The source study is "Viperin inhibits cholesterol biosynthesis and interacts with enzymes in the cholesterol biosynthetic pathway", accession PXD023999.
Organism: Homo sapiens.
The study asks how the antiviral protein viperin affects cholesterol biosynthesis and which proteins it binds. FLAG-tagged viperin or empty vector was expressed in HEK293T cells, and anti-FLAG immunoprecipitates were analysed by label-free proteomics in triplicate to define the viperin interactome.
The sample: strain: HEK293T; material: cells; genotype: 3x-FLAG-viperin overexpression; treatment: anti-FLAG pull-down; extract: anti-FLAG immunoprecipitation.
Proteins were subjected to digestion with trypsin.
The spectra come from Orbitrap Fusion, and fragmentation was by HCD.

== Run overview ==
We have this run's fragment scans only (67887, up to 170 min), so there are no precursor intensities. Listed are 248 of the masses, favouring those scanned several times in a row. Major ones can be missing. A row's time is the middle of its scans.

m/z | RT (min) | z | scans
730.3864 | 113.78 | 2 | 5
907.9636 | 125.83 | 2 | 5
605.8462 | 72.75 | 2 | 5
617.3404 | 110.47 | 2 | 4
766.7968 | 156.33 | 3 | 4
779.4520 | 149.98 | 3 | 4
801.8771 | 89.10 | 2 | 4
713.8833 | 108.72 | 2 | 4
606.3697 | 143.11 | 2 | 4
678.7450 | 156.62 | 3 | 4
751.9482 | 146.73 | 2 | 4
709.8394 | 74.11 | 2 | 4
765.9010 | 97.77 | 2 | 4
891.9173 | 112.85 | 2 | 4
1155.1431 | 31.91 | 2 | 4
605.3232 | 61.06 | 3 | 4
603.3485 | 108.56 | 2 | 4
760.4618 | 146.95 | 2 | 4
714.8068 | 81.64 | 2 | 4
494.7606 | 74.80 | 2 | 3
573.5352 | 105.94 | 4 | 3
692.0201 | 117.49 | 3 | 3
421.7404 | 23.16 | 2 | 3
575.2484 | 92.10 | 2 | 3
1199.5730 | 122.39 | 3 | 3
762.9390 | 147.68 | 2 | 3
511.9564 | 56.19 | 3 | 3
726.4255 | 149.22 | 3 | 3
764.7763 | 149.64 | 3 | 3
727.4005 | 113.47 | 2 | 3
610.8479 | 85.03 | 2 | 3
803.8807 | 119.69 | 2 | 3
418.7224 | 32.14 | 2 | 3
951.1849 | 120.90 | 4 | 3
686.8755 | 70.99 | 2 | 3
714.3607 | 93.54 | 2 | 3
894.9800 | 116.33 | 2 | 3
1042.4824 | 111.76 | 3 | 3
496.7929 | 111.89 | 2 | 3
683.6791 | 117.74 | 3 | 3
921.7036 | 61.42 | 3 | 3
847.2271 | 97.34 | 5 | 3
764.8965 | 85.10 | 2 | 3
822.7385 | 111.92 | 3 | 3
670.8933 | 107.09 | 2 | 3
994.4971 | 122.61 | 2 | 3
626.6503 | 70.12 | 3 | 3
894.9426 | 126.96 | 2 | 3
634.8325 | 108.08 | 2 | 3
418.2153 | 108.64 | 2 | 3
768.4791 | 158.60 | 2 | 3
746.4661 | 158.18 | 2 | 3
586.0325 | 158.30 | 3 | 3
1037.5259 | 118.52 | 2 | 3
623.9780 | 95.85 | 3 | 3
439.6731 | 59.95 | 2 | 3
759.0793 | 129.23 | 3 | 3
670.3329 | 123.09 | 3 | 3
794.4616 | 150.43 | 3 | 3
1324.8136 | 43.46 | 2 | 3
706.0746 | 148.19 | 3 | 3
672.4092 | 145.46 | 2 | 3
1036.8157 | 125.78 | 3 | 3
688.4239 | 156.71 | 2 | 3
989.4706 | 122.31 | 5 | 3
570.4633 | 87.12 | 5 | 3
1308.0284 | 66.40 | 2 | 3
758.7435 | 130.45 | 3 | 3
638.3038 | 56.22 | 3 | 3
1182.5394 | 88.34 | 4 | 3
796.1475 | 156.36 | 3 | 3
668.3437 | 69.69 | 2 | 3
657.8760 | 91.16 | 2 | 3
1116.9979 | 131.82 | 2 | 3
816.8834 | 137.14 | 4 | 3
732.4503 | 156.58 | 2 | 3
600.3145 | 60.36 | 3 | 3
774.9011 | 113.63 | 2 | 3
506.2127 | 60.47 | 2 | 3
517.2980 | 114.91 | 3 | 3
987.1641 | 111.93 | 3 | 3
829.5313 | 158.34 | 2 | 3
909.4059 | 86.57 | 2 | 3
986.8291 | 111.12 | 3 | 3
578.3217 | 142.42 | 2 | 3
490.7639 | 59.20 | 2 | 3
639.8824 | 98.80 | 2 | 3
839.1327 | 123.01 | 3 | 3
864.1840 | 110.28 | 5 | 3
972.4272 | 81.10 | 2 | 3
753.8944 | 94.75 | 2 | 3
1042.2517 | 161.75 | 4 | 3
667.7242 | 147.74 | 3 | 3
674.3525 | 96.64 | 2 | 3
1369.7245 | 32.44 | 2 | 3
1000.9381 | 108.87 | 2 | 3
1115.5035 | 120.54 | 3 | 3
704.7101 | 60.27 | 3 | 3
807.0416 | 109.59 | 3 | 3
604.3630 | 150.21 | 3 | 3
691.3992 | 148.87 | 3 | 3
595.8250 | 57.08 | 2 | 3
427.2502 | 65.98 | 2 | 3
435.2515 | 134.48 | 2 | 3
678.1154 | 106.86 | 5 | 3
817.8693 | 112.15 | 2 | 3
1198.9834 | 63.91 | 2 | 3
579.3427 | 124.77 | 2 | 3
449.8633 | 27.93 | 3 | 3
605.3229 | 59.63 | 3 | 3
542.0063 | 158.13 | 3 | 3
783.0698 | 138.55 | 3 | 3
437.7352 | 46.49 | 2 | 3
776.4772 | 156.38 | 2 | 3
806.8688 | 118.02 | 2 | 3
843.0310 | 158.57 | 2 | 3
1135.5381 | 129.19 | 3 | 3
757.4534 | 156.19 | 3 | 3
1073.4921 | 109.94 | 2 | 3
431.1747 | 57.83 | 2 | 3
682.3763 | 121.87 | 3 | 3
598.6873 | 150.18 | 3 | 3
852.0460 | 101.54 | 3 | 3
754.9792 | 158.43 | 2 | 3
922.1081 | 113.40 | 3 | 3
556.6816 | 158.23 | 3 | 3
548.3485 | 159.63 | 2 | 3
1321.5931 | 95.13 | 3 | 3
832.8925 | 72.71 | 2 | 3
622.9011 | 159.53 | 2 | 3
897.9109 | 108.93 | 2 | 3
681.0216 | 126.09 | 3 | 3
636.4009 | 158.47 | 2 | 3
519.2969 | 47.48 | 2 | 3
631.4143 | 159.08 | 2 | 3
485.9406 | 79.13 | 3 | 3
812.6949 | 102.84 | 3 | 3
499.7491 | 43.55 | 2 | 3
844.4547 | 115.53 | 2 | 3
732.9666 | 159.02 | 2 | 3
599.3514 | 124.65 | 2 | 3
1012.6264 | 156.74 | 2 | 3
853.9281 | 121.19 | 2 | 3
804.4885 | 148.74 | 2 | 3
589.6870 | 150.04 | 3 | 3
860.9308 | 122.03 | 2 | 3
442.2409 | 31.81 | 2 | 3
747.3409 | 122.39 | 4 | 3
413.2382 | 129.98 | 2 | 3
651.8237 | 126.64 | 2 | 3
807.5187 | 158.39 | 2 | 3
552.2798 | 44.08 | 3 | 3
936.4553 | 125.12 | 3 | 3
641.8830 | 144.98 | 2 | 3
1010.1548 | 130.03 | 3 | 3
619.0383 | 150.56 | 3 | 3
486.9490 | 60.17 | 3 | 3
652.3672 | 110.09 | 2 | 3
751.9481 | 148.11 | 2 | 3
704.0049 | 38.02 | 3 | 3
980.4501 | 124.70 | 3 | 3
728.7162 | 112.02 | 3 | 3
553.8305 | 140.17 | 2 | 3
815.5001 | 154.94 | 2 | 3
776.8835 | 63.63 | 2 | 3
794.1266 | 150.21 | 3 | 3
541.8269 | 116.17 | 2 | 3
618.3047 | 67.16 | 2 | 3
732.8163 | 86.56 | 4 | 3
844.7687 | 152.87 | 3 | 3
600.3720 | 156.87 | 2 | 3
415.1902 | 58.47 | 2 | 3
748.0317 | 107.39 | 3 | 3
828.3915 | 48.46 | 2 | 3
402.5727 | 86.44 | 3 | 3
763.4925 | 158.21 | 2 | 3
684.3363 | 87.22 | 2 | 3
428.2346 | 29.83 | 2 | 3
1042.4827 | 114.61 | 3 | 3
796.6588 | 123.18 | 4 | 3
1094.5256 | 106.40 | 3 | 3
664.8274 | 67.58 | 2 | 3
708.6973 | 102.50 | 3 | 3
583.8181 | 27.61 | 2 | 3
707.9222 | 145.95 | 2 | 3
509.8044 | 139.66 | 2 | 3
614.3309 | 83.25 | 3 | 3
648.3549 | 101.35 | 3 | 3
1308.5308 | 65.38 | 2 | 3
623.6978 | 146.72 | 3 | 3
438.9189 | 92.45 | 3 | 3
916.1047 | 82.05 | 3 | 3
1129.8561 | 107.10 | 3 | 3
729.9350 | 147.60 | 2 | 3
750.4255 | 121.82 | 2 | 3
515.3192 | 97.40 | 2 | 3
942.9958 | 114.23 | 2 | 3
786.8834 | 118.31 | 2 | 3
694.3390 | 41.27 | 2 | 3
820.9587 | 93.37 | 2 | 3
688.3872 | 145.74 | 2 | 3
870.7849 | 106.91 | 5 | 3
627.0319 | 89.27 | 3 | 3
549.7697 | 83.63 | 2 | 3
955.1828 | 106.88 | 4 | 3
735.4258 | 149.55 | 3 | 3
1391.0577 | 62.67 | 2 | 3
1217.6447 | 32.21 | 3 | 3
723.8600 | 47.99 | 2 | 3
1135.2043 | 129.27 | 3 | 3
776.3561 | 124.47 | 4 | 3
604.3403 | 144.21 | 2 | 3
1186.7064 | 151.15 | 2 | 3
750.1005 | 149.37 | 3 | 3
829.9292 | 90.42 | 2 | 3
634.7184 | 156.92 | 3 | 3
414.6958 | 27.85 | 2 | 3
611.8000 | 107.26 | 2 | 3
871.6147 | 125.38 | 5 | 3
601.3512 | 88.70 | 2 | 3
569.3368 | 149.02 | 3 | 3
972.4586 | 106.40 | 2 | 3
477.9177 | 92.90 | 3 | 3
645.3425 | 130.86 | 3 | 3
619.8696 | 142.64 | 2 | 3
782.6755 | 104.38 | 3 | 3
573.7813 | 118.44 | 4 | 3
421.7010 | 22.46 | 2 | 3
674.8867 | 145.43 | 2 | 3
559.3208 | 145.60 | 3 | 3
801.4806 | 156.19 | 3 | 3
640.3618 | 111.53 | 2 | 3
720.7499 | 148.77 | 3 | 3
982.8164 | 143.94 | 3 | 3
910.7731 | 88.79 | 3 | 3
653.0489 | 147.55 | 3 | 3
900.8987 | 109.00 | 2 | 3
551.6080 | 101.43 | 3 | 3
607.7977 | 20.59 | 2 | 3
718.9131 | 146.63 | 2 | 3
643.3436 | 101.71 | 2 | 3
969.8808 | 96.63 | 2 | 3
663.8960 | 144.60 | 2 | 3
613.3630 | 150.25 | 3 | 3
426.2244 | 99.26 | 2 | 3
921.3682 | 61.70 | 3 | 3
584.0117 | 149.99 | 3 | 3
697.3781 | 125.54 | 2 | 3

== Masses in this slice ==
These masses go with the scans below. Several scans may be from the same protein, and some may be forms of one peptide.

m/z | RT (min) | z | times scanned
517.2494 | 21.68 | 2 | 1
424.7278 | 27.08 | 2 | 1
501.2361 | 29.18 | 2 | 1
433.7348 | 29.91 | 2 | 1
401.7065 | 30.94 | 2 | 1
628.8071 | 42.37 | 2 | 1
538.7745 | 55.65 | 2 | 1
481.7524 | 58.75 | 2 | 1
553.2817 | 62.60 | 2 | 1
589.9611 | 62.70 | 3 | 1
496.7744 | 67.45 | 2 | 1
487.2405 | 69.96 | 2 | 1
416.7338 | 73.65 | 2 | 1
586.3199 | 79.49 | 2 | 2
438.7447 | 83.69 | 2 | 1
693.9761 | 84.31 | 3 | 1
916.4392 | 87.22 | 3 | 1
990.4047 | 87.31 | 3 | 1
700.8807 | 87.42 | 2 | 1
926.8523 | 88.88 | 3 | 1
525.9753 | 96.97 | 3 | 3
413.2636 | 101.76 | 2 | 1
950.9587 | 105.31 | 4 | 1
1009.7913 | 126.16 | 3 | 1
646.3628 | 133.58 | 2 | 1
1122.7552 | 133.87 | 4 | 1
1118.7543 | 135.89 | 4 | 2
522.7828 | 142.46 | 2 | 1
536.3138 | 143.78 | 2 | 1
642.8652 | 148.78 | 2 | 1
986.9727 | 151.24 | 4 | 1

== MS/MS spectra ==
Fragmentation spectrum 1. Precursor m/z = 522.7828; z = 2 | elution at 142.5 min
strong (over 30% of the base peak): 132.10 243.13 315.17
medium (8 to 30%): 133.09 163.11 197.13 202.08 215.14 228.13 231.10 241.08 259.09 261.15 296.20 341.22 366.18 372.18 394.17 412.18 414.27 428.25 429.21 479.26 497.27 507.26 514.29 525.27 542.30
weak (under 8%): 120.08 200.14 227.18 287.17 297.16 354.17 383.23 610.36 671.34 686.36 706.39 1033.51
Peptide: ELEIQVGEK
Probability correct: 0.70
Peak annotations: a2 at 215.14, b2 at 243.13, y3-H2O at 315.17, int(IQV) at 341.22, b3-H2O at 354.17, b3 at 372.18, y5-H2O at 542.30

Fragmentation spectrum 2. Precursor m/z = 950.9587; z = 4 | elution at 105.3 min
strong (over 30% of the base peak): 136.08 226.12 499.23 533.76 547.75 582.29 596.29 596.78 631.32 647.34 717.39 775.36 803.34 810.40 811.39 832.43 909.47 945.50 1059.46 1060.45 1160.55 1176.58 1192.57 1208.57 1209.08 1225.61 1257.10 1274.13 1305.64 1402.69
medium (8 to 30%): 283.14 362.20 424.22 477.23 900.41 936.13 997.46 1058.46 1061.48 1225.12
Peptide: YGPQYGHPPPPPPPPEYGPHADSPVLM[Oxidation]VYGLDQSK
Probability correct: 0.90
Peak annotations: Imm-Y at 136.08, int(PQ) at 226.12, int(GPQ) at 283.14, y3 at 362.20, y4 at 477.23, b9^2 at 499.23, b10^2 at 547.75, b11^2 at 596.29, y6 at 647.34, a7 at 775.36, b7 at 803.34, y7 at 810.40, y15-NH3^2 at 811.39, b8 at 900.41, y8 at 909.47, b9 at 997.46, y22-CH4SO^2 at 1176.58, y22^2 at 1208.57, y22^2 iso1 at 1209.08, y23^2 at 1257.10, y24^2 at 1305.64, y26^2 at 1402.69

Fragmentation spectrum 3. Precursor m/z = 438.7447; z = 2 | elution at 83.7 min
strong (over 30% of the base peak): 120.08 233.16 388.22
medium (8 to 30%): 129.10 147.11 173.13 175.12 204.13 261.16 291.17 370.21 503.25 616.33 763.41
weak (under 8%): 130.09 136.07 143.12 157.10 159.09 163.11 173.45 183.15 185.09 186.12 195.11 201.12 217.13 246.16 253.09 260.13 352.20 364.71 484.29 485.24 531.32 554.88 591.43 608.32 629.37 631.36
Peptide: LFLDPSGK
Probability correct: 0.99
Peak annotations: Imm-F at 120.08, y1-H2O at 129.10, y1-NH3 at 130.09, y1 at 147.11, int(PS-CO) at 157.10, int(PS) at 185.09, y2-H2O at 186.12, y2 at 204.13, a2 at 233.16, b2 at 261.16, y3 at 291.17, y4-H2O at 370.21, y4 at 388.22, y5-H2O at 485.24, y5 at 503.25, y6 at 616.33, y7 at 763.41

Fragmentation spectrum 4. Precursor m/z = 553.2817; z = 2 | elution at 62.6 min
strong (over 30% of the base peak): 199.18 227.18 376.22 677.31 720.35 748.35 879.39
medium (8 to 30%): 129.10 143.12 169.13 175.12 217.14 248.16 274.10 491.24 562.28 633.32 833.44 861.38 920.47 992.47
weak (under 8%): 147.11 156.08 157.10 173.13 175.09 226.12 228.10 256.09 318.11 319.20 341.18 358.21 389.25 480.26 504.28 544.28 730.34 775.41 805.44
Peptide: ILMADADGATK
Probability correct: 0.99
Peak annotations: y1-H2O at 129.10, y1 at 147.11, a2 at 199.18, b2 at 227.18, y2 at 248.16, int(MAD) at 318.11, y3 at 319.20, b3 at 358.21, y4 at 376.22, y5 at 491.24, b5 at 544.28, y6 at 562.28, y7 at 677.31, b7 at 730.34, y8 at 748.35, y9-H2O at 861.38, y9 at 879.39, y10 at 992.47
Probably co-isolated: DGTISEDTIR, 2+, precursor 553.77. Ions: y1 at 175.12, b3 at 274.10, y3 at 389.25, y4 at 504.28, y5 at 633.32, y6 at 720.35, y7 at 833.44

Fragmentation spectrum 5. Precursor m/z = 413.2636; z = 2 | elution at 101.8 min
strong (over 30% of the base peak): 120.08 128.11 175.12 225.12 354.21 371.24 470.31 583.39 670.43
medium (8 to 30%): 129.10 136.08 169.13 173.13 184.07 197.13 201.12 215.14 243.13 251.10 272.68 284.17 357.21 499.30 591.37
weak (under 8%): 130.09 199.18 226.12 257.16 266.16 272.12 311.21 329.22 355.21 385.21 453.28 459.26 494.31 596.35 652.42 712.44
Peptide: LEIVPVR
Probability correct: 0.99
Peak annotations: int(VP-CO) at 169.13, y1 at 175.12, int(VP) at 197.13, a2 at 215.14, b2-H2O at 225.12, b2 at 243.13, y2-NH3 at 257.16, y3-NH3 at 354.21, y3 at 371.24, y4-NH3 at 453.28, y4 at 470.31, y5 at 583.39, y6 at 712.44

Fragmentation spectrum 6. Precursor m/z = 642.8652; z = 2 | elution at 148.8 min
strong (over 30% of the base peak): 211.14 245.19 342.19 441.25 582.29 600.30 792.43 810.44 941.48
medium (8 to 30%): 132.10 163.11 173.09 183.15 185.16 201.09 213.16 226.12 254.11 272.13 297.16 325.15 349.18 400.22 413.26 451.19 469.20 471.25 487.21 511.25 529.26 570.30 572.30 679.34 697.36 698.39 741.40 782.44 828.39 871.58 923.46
Peptide: EAAASGLPLMVII
Probability correct: 0.99
Peak annotations: y1 at 132.10, a2 at 173.09, int(LP-CO) at 183.15, int(VI-CO) at 185.16, b2 at 201.09, int(LP) at 211.14, int(VI) at 213.16, y2 at 245.19, b3-H2O at 254.11, b3 at 272.13, b4-H2O at 325.15, int(PLM) at 342.19, int(PLMV) at 441.25, b6-H2O at 469.20, b6 at 487.21, a7 at 572.30, b7-H2O at 582.29, b7 at 600.30, b8-H2O at 679.34, b8 at 697.36, a9 at 782.44, b9-H2O at 792.43, b9 at 810.44, b10-H2O at 923.46, b10 at 941.48

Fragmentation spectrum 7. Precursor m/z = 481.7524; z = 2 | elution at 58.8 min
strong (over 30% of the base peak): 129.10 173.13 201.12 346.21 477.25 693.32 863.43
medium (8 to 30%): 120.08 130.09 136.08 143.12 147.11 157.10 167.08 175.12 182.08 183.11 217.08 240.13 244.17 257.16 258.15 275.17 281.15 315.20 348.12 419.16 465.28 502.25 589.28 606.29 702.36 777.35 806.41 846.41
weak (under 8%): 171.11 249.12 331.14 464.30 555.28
Peptide: VGLSEMAQK
Probability correct: 0.99
Peak annotations: a2 at 129.10, y1-NH3 at 130.09, int(GL-CO) at 143.12, y1 at 147.11, b2 at 157.10, int(GL) at 171.11, int(LS-CO) at 173.13, int(LS-H2O) at 183.11, int(LS) at 201.12, int(SE) at 217.08, y2-H2O at 257.16, y2-NH3 at 258.15, y2 at 275.17, int(MAQ) at 331.14, y3 at 346.21, int(SEM) at 348.12, int(SEMA) at 419.16, y4 at 477.25, y5 at 606.29, y6 at 693.32, y7 at 806.41, y8-NH3 at 846.41, y8 at 863.43

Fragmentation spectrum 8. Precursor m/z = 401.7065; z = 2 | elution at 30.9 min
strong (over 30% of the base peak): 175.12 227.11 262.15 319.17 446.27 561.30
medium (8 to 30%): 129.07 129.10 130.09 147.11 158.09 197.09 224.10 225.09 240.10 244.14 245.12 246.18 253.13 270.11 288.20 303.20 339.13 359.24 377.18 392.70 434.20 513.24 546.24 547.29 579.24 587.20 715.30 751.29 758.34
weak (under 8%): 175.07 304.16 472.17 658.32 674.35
Peptide: QEAGELR
Probability correct: 0.85
Peak annotations: y1-NH3 at 158.09, y1 at 175.12, b2-H2O at 240.10, y2 at 288.20, precursor-H2O^2 at 392.70, y6 at 674.35

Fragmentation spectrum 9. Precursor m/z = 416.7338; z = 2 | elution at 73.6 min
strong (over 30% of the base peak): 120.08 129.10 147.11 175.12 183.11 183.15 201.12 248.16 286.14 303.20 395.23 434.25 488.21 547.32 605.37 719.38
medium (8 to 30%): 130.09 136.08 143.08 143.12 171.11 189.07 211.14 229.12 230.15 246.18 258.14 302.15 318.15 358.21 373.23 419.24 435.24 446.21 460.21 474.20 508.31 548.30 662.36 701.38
Peptide: LGDIMGVK
Probability correct: 0.99
Peak annotations: y1-H2O at 129.10, y1-NH3 at 130.09, a2 at 143.12, y1 at 147.11, b2 at 171.11, y2 at 246.18, a3 at 258.14, b3 at 286.14, int(IMG) at 302.15, y3 at 303.20, y4 at 434.25, y5 at 547.32, y6 at 662.36, y7 at 719.38

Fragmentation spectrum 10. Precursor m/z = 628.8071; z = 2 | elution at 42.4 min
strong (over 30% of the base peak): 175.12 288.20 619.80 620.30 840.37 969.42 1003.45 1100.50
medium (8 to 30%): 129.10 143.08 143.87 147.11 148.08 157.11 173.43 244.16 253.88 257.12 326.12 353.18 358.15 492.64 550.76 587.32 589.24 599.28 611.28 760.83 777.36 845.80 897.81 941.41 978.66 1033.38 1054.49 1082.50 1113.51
Peptide: RPPEAC[Carbamidomethyl]EELR
Probability correct: 0.99
Peak annotations: y1-H2O at 157.11, y1 at 175.12, y2 at 288.20, y9^2 at 550.76, precursor-H2O^2 at 619.80, precursor-NH3^2 at 620.30, y6 at 777.36, b7 at 840.37, a8 at 941.41, b8 at 969.42, y8 at 1003.45, b9 at 1082.50, y9 at 1100.50

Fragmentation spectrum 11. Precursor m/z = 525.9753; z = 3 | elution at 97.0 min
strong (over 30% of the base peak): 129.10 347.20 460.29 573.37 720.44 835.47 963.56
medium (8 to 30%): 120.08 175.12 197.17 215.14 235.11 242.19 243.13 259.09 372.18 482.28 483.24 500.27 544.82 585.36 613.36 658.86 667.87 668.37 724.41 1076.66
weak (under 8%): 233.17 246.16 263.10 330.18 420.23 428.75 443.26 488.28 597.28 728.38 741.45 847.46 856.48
Peptide: KIEEIKDFLLTAR
Probability correct: 0.99
Peak annotations: Imm-F at 120.08, y1 at 175.12, int(LT) at 215.14, int(DF-CO) at 235.11, b2 at 242.19, int(IE) at 243.13, y2 at 246.16, int(EE) at 259.09, int(DF) at 263.10, y3-NH3 at 330.18, y3 at 347.20, int(IEE) at 372.18, b7-NH3^2 at 420.23, b7^2 at 428.75, y4-NH3 at 443.26, y4 at 460.29, y8^2 at 482.28, b4-NH3 at 483.24, b4 at 500.27, y5 at 573.37, a5 at 585.36, b5 at 613.36, y11-H2O^2 at 658.86, y11^2 at 667.87, y11^2 iso1 at 668.37, y6 at 720.44, y12^2 at 724.41, b6 at 741.45, y7 at 835.47, b7 at 856.48, y8 at 963.56, y9 at 1076.66

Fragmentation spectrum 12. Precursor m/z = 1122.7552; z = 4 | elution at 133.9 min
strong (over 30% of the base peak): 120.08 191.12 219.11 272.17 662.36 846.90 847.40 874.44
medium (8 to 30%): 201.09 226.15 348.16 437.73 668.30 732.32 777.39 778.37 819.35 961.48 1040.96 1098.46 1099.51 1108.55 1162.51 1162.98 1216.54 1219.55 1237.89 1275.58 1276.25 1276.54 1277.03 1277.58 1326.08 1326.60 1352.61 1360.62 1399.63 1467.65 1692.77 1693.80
Peptide: FAESTEISELSHNFVM[Oxidation]VNLEDEEEPKDEDFSPDGGYIPR
Probability correct: 0.90
Peak annotations: Imm-F at 120.08, a2 at 191.12, int(AE) at 201.09, b2 at 219.11, int(PK) at 226.15, y2 at 272.17, b3 at 348.16, y8^2 at 437.73, y6 at 662.36, y12-NH3^2 at 668.30, y19^3 at 732.32, y7 at 777.39, y15^2 at 846.90, y15^2 iso1 at 847.40, y8 at 874.44, y9 at 961.48, y10 at 1108.55, y20^2 at 1162.51, b32^3 at 1237.89, y12 at 1352.61, y13 at 1467.65

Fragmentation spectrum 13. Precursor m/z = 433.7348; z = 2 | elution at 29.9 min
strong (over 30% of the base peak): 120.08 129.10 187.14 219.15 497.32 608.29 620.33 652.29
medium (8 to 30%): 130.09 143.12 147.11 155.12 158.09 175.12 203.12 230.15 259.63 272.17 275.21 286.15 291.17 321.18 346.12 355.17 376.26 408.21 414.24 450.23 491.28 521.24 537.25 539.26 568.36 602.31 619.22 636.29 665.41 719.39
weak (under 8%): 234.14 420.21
Peptide: FVEDTKK
Probability correct: 0.99
Peak annotations: Imm-F at 120.08, y1-H2O at 129.10, y1-NH3 at 130.09, y1 at 147.11, a2 at 219.15, y2 at 275.21, int(EDT) at 346.12, y3 at 376.26, y4 at 491.28, y5-H2O at 602.31, y5 at 620.33, y6 at 719.39

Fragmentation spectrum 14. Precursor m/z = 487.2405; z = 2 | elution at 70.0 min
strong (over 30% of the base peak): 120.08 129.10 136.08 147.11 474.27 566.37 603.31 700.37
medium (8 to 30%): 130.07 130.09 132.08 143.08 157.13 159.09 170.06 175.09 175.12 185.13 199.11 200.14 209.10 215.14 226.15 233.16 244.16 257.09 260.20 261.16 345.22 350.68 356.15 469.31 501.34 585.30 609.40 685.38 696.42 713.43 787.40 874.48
Peptide: WSPEEAVR
Probability correct: 0.99
Peak annotations: Imm-W at 159.09, y1 at 175.12, y3 at 345.22, y6^2 at 350.68, int(PEE) at 356.15, y4 at 474.27, y5-H2O at 585.30, y5 at 603.31, y6 at 700.37, y7 at 787.40

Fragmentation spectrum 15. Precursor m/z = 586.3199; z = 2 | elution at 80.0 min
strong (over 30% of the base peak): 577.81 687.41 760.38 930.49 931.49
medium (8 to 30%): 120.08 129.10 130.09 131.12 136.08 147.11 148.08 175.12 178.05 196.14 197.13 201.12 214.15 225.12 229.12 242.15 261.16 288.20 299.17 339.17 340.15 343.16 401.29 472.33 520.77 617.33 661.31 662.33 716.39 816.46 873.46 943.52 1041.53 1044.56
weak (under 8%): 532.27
Peptide: LQGLVEEVER
Probability correct: 0.99
Peak annotations: y1 at 175.12, a2 at 214.15, b2-NH3 at 225.12, b2 at 242.15, b3 at 299.17, y9-H2O^2 at 520.77, y4 at 532.27, precursor-NH3^2 at 577.81, y5 at 661.31, y6 at 760.38, y7 at 873.46, y8 at 930.49, y8 iso1 at 931.49, y9-NH3 at 1041.53

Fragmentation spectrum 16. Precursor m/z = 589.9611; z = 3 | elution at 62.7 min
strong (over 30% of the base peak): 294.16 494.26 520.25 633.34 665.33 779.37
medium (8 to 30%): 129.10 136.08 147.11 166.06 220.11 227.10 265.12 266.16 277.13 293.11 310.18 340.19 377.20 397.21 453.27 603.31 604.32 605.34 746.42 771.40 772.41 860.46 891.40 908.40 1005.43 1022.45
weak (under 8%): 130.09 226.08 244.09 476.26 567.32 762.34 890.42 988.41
Peptide: [Carbamidomethyl]-VHPEIINENGNPSYK
Probability correct: 0.75
Peak annotations: a1 at 129.10, y1-NH3 at 130.09, Imm-Y at 136.08, y1 at 147.11, int(NE-H2O) at 226.08, int(PE) at 227.10, int(NE) at 244.09, a2 at 266.16, b2 at 294.16, y2 at 310.18, y3 at 397.21, int(PEII) at 453.27, y4-H2O at 476.26, y4 at 494.26, b4 at 520.25, int(PEIIN) at 567.32, a5 at 605.34, b5 at 633.34, y6 at 665.33, b6 at 746.42, y7-NH3 at 762.34, y7 at 779.37, b7 at 860.46, y8 at 908.40, y9-NH3 at 1005.43, y9 at 1022.45

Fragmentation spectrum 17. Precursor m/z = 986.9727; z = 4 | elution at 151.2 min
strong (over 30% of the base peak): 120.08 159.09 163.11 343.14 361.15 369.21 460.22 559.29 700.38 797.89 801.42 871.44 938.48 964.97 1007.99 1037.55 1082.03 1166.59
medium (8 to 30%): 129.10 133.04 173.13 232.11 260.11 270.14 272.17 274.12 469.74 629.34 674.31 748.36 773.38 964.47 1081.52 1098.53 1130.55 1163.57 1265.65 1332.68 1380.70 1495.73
Peptide: VTC[Carbamidomethyl]VVVDVSEEEPDVQFSWFVNNVEVHTAQTQPR
Probability correct: 0.90
Peak annotations: Imm-F at 120.08, Imm-C(cam) at 133.04, Imm-W at 159.09, a2 at 173.13, int(C[Carbamidomethyl]V-CO) at 232.11, int(C[Carbamidomethyl]V) at 260.11, y2 at 272.17, int(SW) at 274.12, b3-H2O at 343.14, b3 at 361.15, b4 at 460.22, y8^2 at 469.74, b5 at 559.29, y5 at 629.34, y6 at 700.38, b7 at 773.38, y7 at 801.42, y8 at 938.48, y9 at 1037.55, y10 at 1166.59, y11 at 1265.65

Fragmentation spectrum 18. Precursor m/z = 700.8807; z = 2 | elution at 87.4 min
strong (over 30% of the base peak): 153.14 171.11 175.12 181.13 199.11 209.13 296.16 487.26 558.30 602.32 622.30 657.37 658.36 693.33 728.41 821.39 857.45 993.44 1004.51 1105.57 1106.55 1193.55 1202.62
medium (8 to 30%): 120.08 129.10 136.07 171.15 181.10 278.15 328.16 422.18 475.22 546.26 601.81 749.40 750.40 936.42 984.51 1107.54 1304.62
Peptide: VVPTFEAVAPQSR
Probability correct: 0.99
Peak annotations: Imm-F at 120.08, int(AV) at 171.11, a2 at 171.15, y1 at 175.12, int(PT-H2O) at 181.10, b2-H2O at 181.13, int(PT) at 199.11, int(PTFE) at 475.22, y4 at 487.26, int(PTFEA) at 546.26, y5 at 558.30, y11^2 at 601.81, y11^2 iso1 at 602.32, y6 at 657.37, y7 at 728.41, y8 at 857.45, y9 at 1004.51, y10 at 1105.57, y11 at 1202.62

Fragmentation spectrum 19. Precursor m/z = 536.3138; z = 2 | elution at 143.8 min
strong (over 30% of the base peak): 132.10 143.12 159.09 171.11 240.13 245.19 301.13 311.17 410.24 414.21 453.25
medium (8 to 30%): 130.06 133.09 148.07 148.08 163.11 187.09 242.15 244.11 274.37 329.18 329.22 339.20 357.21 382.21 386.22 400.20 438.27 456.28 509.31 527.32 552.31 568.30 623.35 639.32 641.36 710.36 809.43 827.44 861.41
Peptide: AVASVVGGWLL
Probability correct: 0.99
Peak annotations: y1 at 132.10, a2 at 143.12, Imm-W at 159.09, b2 at 171.11, b3 at 242.15, int(GW) at 244.11, y2 at 245.19, int(GGW) at 301.13, b4-H2O at 311.17, b4 at 329.18, int(VASV) at 357.21, int(VGGW) at 400.20, b5-H2O at 410.24, int(GGWL) at 414.21, b6-H2O at 509.31, b6 at 527.32, b8-H2O at 623.35, b8 at 641.36, b9-H2O at 809.43, b9 at 827.44

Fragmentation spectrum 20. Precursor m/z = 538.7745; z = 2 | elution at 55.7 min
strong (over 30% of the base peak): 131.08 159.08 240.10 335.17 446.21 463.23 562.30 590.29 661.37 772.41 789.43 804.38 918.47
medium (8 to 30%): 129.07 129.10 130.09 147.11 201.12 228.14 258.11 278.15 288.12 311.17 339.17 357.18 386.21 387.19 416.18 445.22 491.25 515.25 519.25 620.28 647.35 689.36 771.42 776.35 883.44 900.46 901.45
Peptide: SAEQVVQGMK
Probability correct: 0.99
Peak annotations: y1-H2O at 129.10, y1-NH3 at 130.09, a2 at 131.08, y1 at 147.11, b2 at 159.08, int(QV) at 228.14, int(EQ-H2O) at 240.10, int(EQ) at 258.11, y2 at 278.15, b3 at 288.12, y3 at 335.17, int(EQV-H2O) at 339.17, int(EQV) at 357.18, b4 at 416.18, y4-H2O at 445.22, y4-NH3 at 446.21, y4 at 463.23, b5 at 515.25, y5 at 562.30, y6 at 661.37, y7-NH3 at 772.41, y7 at 789.43, y8-H2O at 900.46, y8-NH3 at 901.45, y8 at 918.47

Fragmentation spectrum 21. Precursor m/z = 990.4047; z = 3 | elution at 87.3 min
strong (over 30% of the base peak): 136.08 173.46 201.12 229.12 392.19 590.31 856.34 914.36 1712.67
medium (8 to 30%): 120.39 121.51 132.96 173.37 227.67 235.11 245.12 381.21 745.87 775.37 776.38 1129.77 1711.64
Peptide: VEYAYSDNSLDPDDEDSDYHQEAYK picked at isotope +1
Probability correct: 0.60
Peak annotations: Imm-Y at 136.08, a2 at 201.12, b2 at 229.12, int(YA) at 235.11, y3 at 381.21, b3 at 392.19, y6 at 775.37, y14^2 at 856.34, y14 at 1711.64

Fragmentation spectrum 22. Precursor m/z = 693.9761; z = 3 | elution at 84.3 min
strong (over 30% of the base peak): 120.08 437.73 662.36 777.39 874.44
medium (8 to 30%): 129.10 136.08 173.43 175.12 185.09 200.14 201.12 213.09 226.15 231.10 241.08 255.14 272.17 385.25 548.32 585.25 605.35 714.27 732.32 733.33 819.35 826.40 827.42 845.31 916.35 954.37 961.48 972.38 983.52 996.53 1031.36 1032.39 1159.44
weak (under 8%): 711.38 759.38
Relative to scan 12, the neutral mass is about 2408.09 Da lighter. Shared peaks include scan 12's y2, y6, y7, y8, y8^2 and y9.
Peptide: EEEPKDEDFSPDGGYIPR
Probability correct: 0.99
Peak annotations: Imm-F at 120.08, Imm-Y at 136.08, y1 at 175.12, int(SP) at 185.09, int(PD) at 213.09, int(PK) at 226.15, a2 at 231.10, b2-H2O at 241.08, y2-NH3 at 255.14, y2 at 272.17, y3 at 385.25, y8^2 at 437.73, y4 at 548.32, int(PKDED) at 585.25, y5 at 605.35, y6 at 662.36, int(PKDEDF) at 732.32, y7-H2O at 759.38, y7 at 777.39, y8 at 874.44, b8-H2O at 954.37, y9 at 961.48, b8 at 972.38

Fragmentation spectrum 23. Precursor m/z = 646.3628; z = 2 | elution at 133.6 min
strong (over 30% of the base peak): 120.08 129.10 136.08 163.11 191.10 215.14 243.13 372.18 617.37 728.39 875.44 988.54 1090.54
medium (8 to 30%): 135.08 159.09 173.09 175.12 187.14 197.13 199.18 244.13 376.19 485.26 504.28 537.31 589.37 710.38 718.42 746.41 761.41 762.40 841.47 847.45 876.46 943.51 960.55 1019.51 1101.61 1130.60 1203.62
Peptide: IEEIKDFLLTA
Probability correct: 0.99
Peak annotations: Imm-F at 120.08, y2-H2O at 173.09, y2 at 191.10, a2 at 215.14, b2 at 243.13, b3 at 372.18, int(DFL) at 376.19, b4 at 485.26, int(IKDF) at 504.28, b6-H2O at 710.38, b6 at 728.39, a7 at 847.45, b7 at 875.44, b8 at 988.54, b9 at 1101.61

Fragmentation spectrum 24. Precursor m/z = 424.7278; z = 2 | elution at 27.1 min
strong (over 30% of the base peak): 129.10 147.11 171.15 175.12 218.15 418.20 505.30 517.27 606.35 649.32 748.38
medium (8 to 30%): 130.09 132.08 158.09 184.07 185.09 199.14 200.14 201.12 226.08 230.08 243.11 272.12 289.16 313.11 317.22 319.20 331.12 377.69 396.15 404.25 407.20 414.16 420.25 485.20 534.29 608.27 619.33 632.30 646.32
Peptide: NQTTSVAK
Probability correct: 0.99
Peak annotations: y1-H2O at 129.10, y1-NH3 at 130.09, y1 at 147.11, y2-H2O at 200.14, y2-NH3 at 201.12, y2 at 218.15, b2-NH3 at 226.08, b2 at 243.11, y3 at 317.22, y4 at 404.25, y5 at 505.30, y6 at 606.35

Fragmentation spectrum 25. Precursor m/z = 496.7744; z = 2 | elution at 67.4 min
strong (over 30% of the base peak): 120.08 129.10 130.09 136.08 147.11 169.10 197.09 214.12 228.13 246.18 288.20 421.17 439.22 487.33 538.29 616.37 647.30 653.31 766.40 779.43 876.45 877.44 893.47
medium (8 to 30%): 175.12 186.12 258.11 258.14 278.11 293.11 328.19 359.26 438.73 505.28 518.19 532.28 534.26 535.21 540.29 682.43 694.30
Peptide: VNYEQIVK
Probability correct: 0.99
Peak annotations: y1-H2O at 129.10, y1-NH3 at 130.09, Imm-Y at 136.08, y1 at 147.11, a2 at 186.12, b2-NH3 at 197.09, b2 at 214.12, y2 at 246.18, int(EQ) at 258.11, int(NY) at 278.11, int(YE) at 293.11, y3 at 359.26, int(YEQ) at 421.17, y7-NH3^2 at 438.73, y4 at 487.33, int(YEQI) at 534.26, y5 at 616.37, y6 at 779.43, y7-NH3 at 876.45, y7 at 893.47
Probably co-isolated: VQIDVYEK, 2+, precursor 497.27. Ions: b2 at 228.13, y3 at 439.22, y4 at 538.29, y5 at 653.31, y6 at 766.40

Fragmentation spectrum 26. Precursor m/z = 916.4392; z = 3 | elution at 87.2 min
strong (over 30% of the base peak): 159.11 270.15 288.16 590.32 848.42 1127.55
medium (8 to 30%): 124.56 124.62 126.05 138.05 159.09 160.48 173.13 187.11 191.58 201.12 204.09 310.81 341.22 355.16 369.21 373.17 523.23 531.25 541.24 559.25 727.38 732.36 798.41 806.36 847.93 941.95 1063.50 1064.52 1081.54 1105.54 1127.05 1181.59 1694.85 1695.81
Peptide: unknown

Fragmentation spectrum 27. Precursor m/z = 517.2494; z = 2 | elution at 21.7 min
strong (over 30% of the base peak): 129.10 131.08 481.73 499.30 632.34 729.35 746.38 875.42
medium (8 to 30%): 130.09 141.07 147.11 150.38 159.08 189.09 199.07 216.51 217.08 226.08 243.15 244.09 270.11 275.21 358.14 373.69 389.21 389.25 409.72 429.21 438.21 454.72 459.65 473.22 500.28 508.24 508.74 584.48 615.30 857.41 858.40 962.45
Peptide: ASENNENKK
Probability correct: 0.99
Peak annotations: y1-H2O at 129.10, y1-NH3 at 130.09, a2 at 131.08, b2-H2O at 141.07, y1 at 147.11, b2 at 159.08, int(SE-CO) at 189.09, int(SE-H2O) at 199.07, int(SE) at 217.08, int(EN-H2O) at 226.08, int(NK) at 243.15, int(EN) at 244.09, b3-H2O at 270.11, y2 at 275.21, int(ENN) at 358.14, y6^2 at 373.69, y3 at 389.25, y7-H2O^2 at 429.21, y7^2 at 438.21, y8-NH3^2 at 473.22, y8^2 at 481.73, y4-H2O at 500.28, precursor-H2O^2 at 508.24, precursor-NH3^2 at 508.74, y5-NH3 at 615.30, y5 at 632.34, y6-NH3 at 729.35, y6 at 746.38, y7-H2O at 857.41, y7-NH3 at 858.40, y7 at 875.42, y8 at 962.45

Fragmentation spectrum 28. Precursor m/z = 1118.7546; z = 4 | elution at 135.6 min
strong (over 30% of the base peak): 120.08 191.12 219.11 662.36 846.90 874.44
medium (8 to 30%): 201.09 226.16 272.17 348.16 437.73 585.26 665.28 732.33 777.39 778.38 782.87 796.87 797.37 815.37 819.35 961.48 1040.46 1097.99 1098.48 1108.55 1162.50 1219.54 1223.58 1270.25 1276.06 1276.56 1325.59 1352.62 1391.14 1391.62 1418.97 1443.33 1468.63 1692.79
Relative to scan 12, this peptide measures about 16.00 Da lighter. Shared peaks include that scan's y8, y8^2, y9, y10, y12, y15^2, y19^3 and y20^2.
Peptide: FAESTEISELSHNFVMVNLEDEEEPKDEDFSPDGGYIPR
Probability correct: 0.90
Peak annotations: Imm-F at 120.08, a2 at 191.12, int(AE) at 201.09, b2 at 219.11, int(PK) at 226.16, y2 at 272.17, b3 at 348.16, y8^2 at 437.73, y6 at 662.36, b6 at 665.28, y19^3 at 732.33, y7 at 777.39, b14^2 at 796.87, b14^2 iso1 at 797.37, y15^2 at 846.90, y8 at 874.44, y9 at 961.48, y18^2 at 1040.46, y10 at 1108.55, y20^2 at 1162.50, y11 at 1223.58, y22^2 at 1276.06, y22^2 iso1 at 1276.56, y23^2 at 1325.59, y12 at 1352.62, y15 at 1692.79

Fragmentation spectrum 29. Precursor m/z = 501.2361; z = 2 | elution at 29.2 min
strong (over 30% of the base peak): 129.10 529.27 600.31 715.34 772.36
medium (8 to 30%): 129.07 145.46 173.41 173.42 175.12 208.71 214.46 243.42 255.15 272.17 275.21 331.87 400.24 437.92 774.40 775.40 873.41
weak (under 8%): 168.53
Peptide: GATGDAEQPR
Probability correct: 0.99
Peak annotations: b2 at 129.07, y1 at 175.12, y2-NH3 at 255.15, y2 at 272.17, y3 at 400.24, y4 at 529.27, y5 at 600.31, y6 at 715.34, y7 at 772.36, y8 at 873.41

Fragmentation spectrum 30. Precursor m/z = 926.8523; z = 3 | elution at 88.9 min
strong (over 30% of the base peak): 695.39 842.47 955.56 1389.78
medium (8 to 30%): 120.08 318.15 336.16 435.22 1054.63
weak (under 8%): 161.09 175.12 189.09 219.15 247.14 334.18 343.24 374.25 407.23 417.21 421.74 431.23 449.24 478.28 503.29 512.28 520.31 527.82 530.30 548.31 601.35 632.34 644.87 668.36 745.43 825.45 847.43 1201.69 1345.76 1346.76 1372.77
Peptide: unassigned

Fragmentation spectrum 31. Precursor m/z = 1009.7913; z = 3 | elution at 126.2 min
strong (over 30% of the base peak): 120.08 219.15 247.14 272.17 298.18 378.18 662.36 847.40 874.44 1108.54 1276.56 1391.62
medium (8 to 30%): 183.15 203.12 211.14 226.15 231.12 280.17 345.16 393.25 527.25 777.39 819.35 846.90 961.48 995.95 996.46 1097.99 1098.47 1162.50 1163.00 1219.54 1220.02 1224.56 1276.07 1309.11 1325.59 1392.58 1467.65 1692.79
Against scan 22, the neutral mass is about 947.45 Da heavier. The peaks in common include that scan's y2, y6, y7, y8 and y9.
Peptide: FVMVNLEDEEEPKDEDFSPDGGYIPR
Probability correct: 0.99
Peak annotations: Imm-F at 120.08, int(IP-CO) at 183.15, int(VM-CO) at 203.12, int(IP) at 211.14, a2 at 219.15, int(PK) at 226.15, int(VM) at 231.12, b2 at 247.14, y2 at 272.17, int(MVN) at 345.16, b3 at 378.18, y6 at 662.36, y7 at 777.39, y15^2 at 846.90, y15^2 iso1 at 847.40, y8 at 874.44, y9 at 961.48, y19^2 at 1097.99, y10 at 1108.54, y20^2 at 1162.50, y20^2 iso1 at 1163.00, y22^2 at 1276.07, y22^2 iso1 at 1276.56, y23^2 at 1325.59, y13 at 1467.65, y15 at 1692.79

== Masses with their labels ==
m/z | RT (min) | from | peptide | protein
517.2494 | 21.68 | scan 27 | ASENNENKK | PRRC2C
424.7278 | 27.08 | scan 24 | NQTTSVAK | NUP54
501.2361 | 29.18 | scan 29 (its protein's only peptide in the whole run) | GATGDAEQPR | DNTTIP1 (rests on one peptide)
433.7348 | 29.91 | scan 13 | FVEDTKK | CBR1
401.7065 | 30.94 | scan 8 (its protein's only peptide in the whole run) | QEAGELR | CROCC (rests on one peptide)
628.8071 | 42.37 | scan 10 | RPPEAC[Carbamidomethyl]EELR | DNAAF5
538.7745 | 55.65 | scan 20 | SAEQVVQGMK | TXNDC12
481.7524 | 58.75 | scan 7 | VGLSEMAQK | AFG2A
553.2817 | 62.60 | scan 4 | ILMADADGATK | ALG5
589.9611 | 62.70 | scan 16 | [Carbamidomethyl]-VHPEIINENGNPSYK (uncertain) | TXNDC12, if the peptide is right
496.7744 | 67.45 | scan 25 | VNYEQIVK | MLX
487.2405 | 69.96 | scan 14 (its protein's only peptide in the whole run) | WSPEEAVR | PTPMT1 (rests on one peptide)
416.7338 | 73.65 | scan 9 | LGDIMGVK | DHX38
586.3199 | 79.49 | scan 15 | LQGLVEEVER | HAUS5
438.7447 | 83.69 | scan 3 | LFLDPSGK | TXNDC12
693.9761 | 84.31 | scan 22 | EEEPKDEDFSPDGGYIPR | TXNDC12
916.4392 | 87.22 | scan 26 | not assigned | -
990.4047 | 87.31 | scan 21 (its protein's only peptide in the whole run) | VEYAYSDNSLDPDDEDSDYHQEAYK picked at isotope +1 (uncertain) | MLX, if the peptide is right (rests on one peptide)
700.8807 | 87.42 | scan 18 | VVPTFEAVAPQSR | HAUS5
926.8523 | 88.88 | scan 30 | not assigned | -
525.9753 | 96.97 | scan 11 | KIEEIKDFLLTAR | RPL38
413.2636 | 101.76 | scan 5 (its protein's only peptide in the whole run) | LEIVPVR | NCBP3 (rests on one peptide)
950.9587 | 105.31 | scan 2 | YGPQYGHPPPPPPPPEYGPHADSPVLM[Oxidation]VYGLDQSK | HNRNPL
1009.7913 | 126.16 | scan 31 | FVMVNLEDEEEPKDEDFSPDGGYIPR | TXNDC12
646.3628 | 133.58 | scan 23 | IEEIKDFLLTA | RPL38
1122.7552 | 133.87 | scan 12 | FAESTEISELSHNFVM[Oxidation]VNLEDEEEPKDEDFSPDGGYIPR | TXNDC12
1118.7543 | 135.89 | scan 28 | FAESTEISELSHNFVMVNLEDEEEPKDEDFSPDGGYIPR | TXNDC12
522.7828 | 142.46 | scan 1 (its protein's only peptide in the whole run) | ELEIQVGEK (uncertain) | EFCAB6, if the peptide is right (rests on one peptide)
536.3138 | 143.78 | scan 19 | AVASVVGGWLL | DNAAF5
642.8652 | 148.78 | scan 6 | EAAASGLPLMVII | TXNDC12
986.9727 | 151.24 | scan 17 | VTC[Carbamidomethyl]VVVDVSEEEPDVQFSWFVNNVEVHTAQTQPR | -

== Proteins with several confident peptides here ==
- Scans 3, 6, 12, 20, 22, 28 and 31: 6 peptides of Thioredoxin domain-containing protein 12 (TXNDC12, O95881). These scans cover residues 49-61, 76-114, 116-123 and 143-152 of its 172 residues. Scan 16 may belong here too.
- Scans 10 and 19: 2 peptides of Dynein axonemal assembly factor 5 (DNAAF5, Q86Y56). These scans cover residues 133-142 and 264-274 of its 855 residues.
- Scans 11 and 23: 2 peptides of Large ribosomal subunit protein eL38 (RPL38, P63173). These scans cover residues 4-16 of its 70 residues.
- Scans 15 and 18: 2 peptides of HAUS augmin-like complex subunit 5 (HAUS5, O94927). These scans cover residues 322-331 and 429-441 of its 633 residues.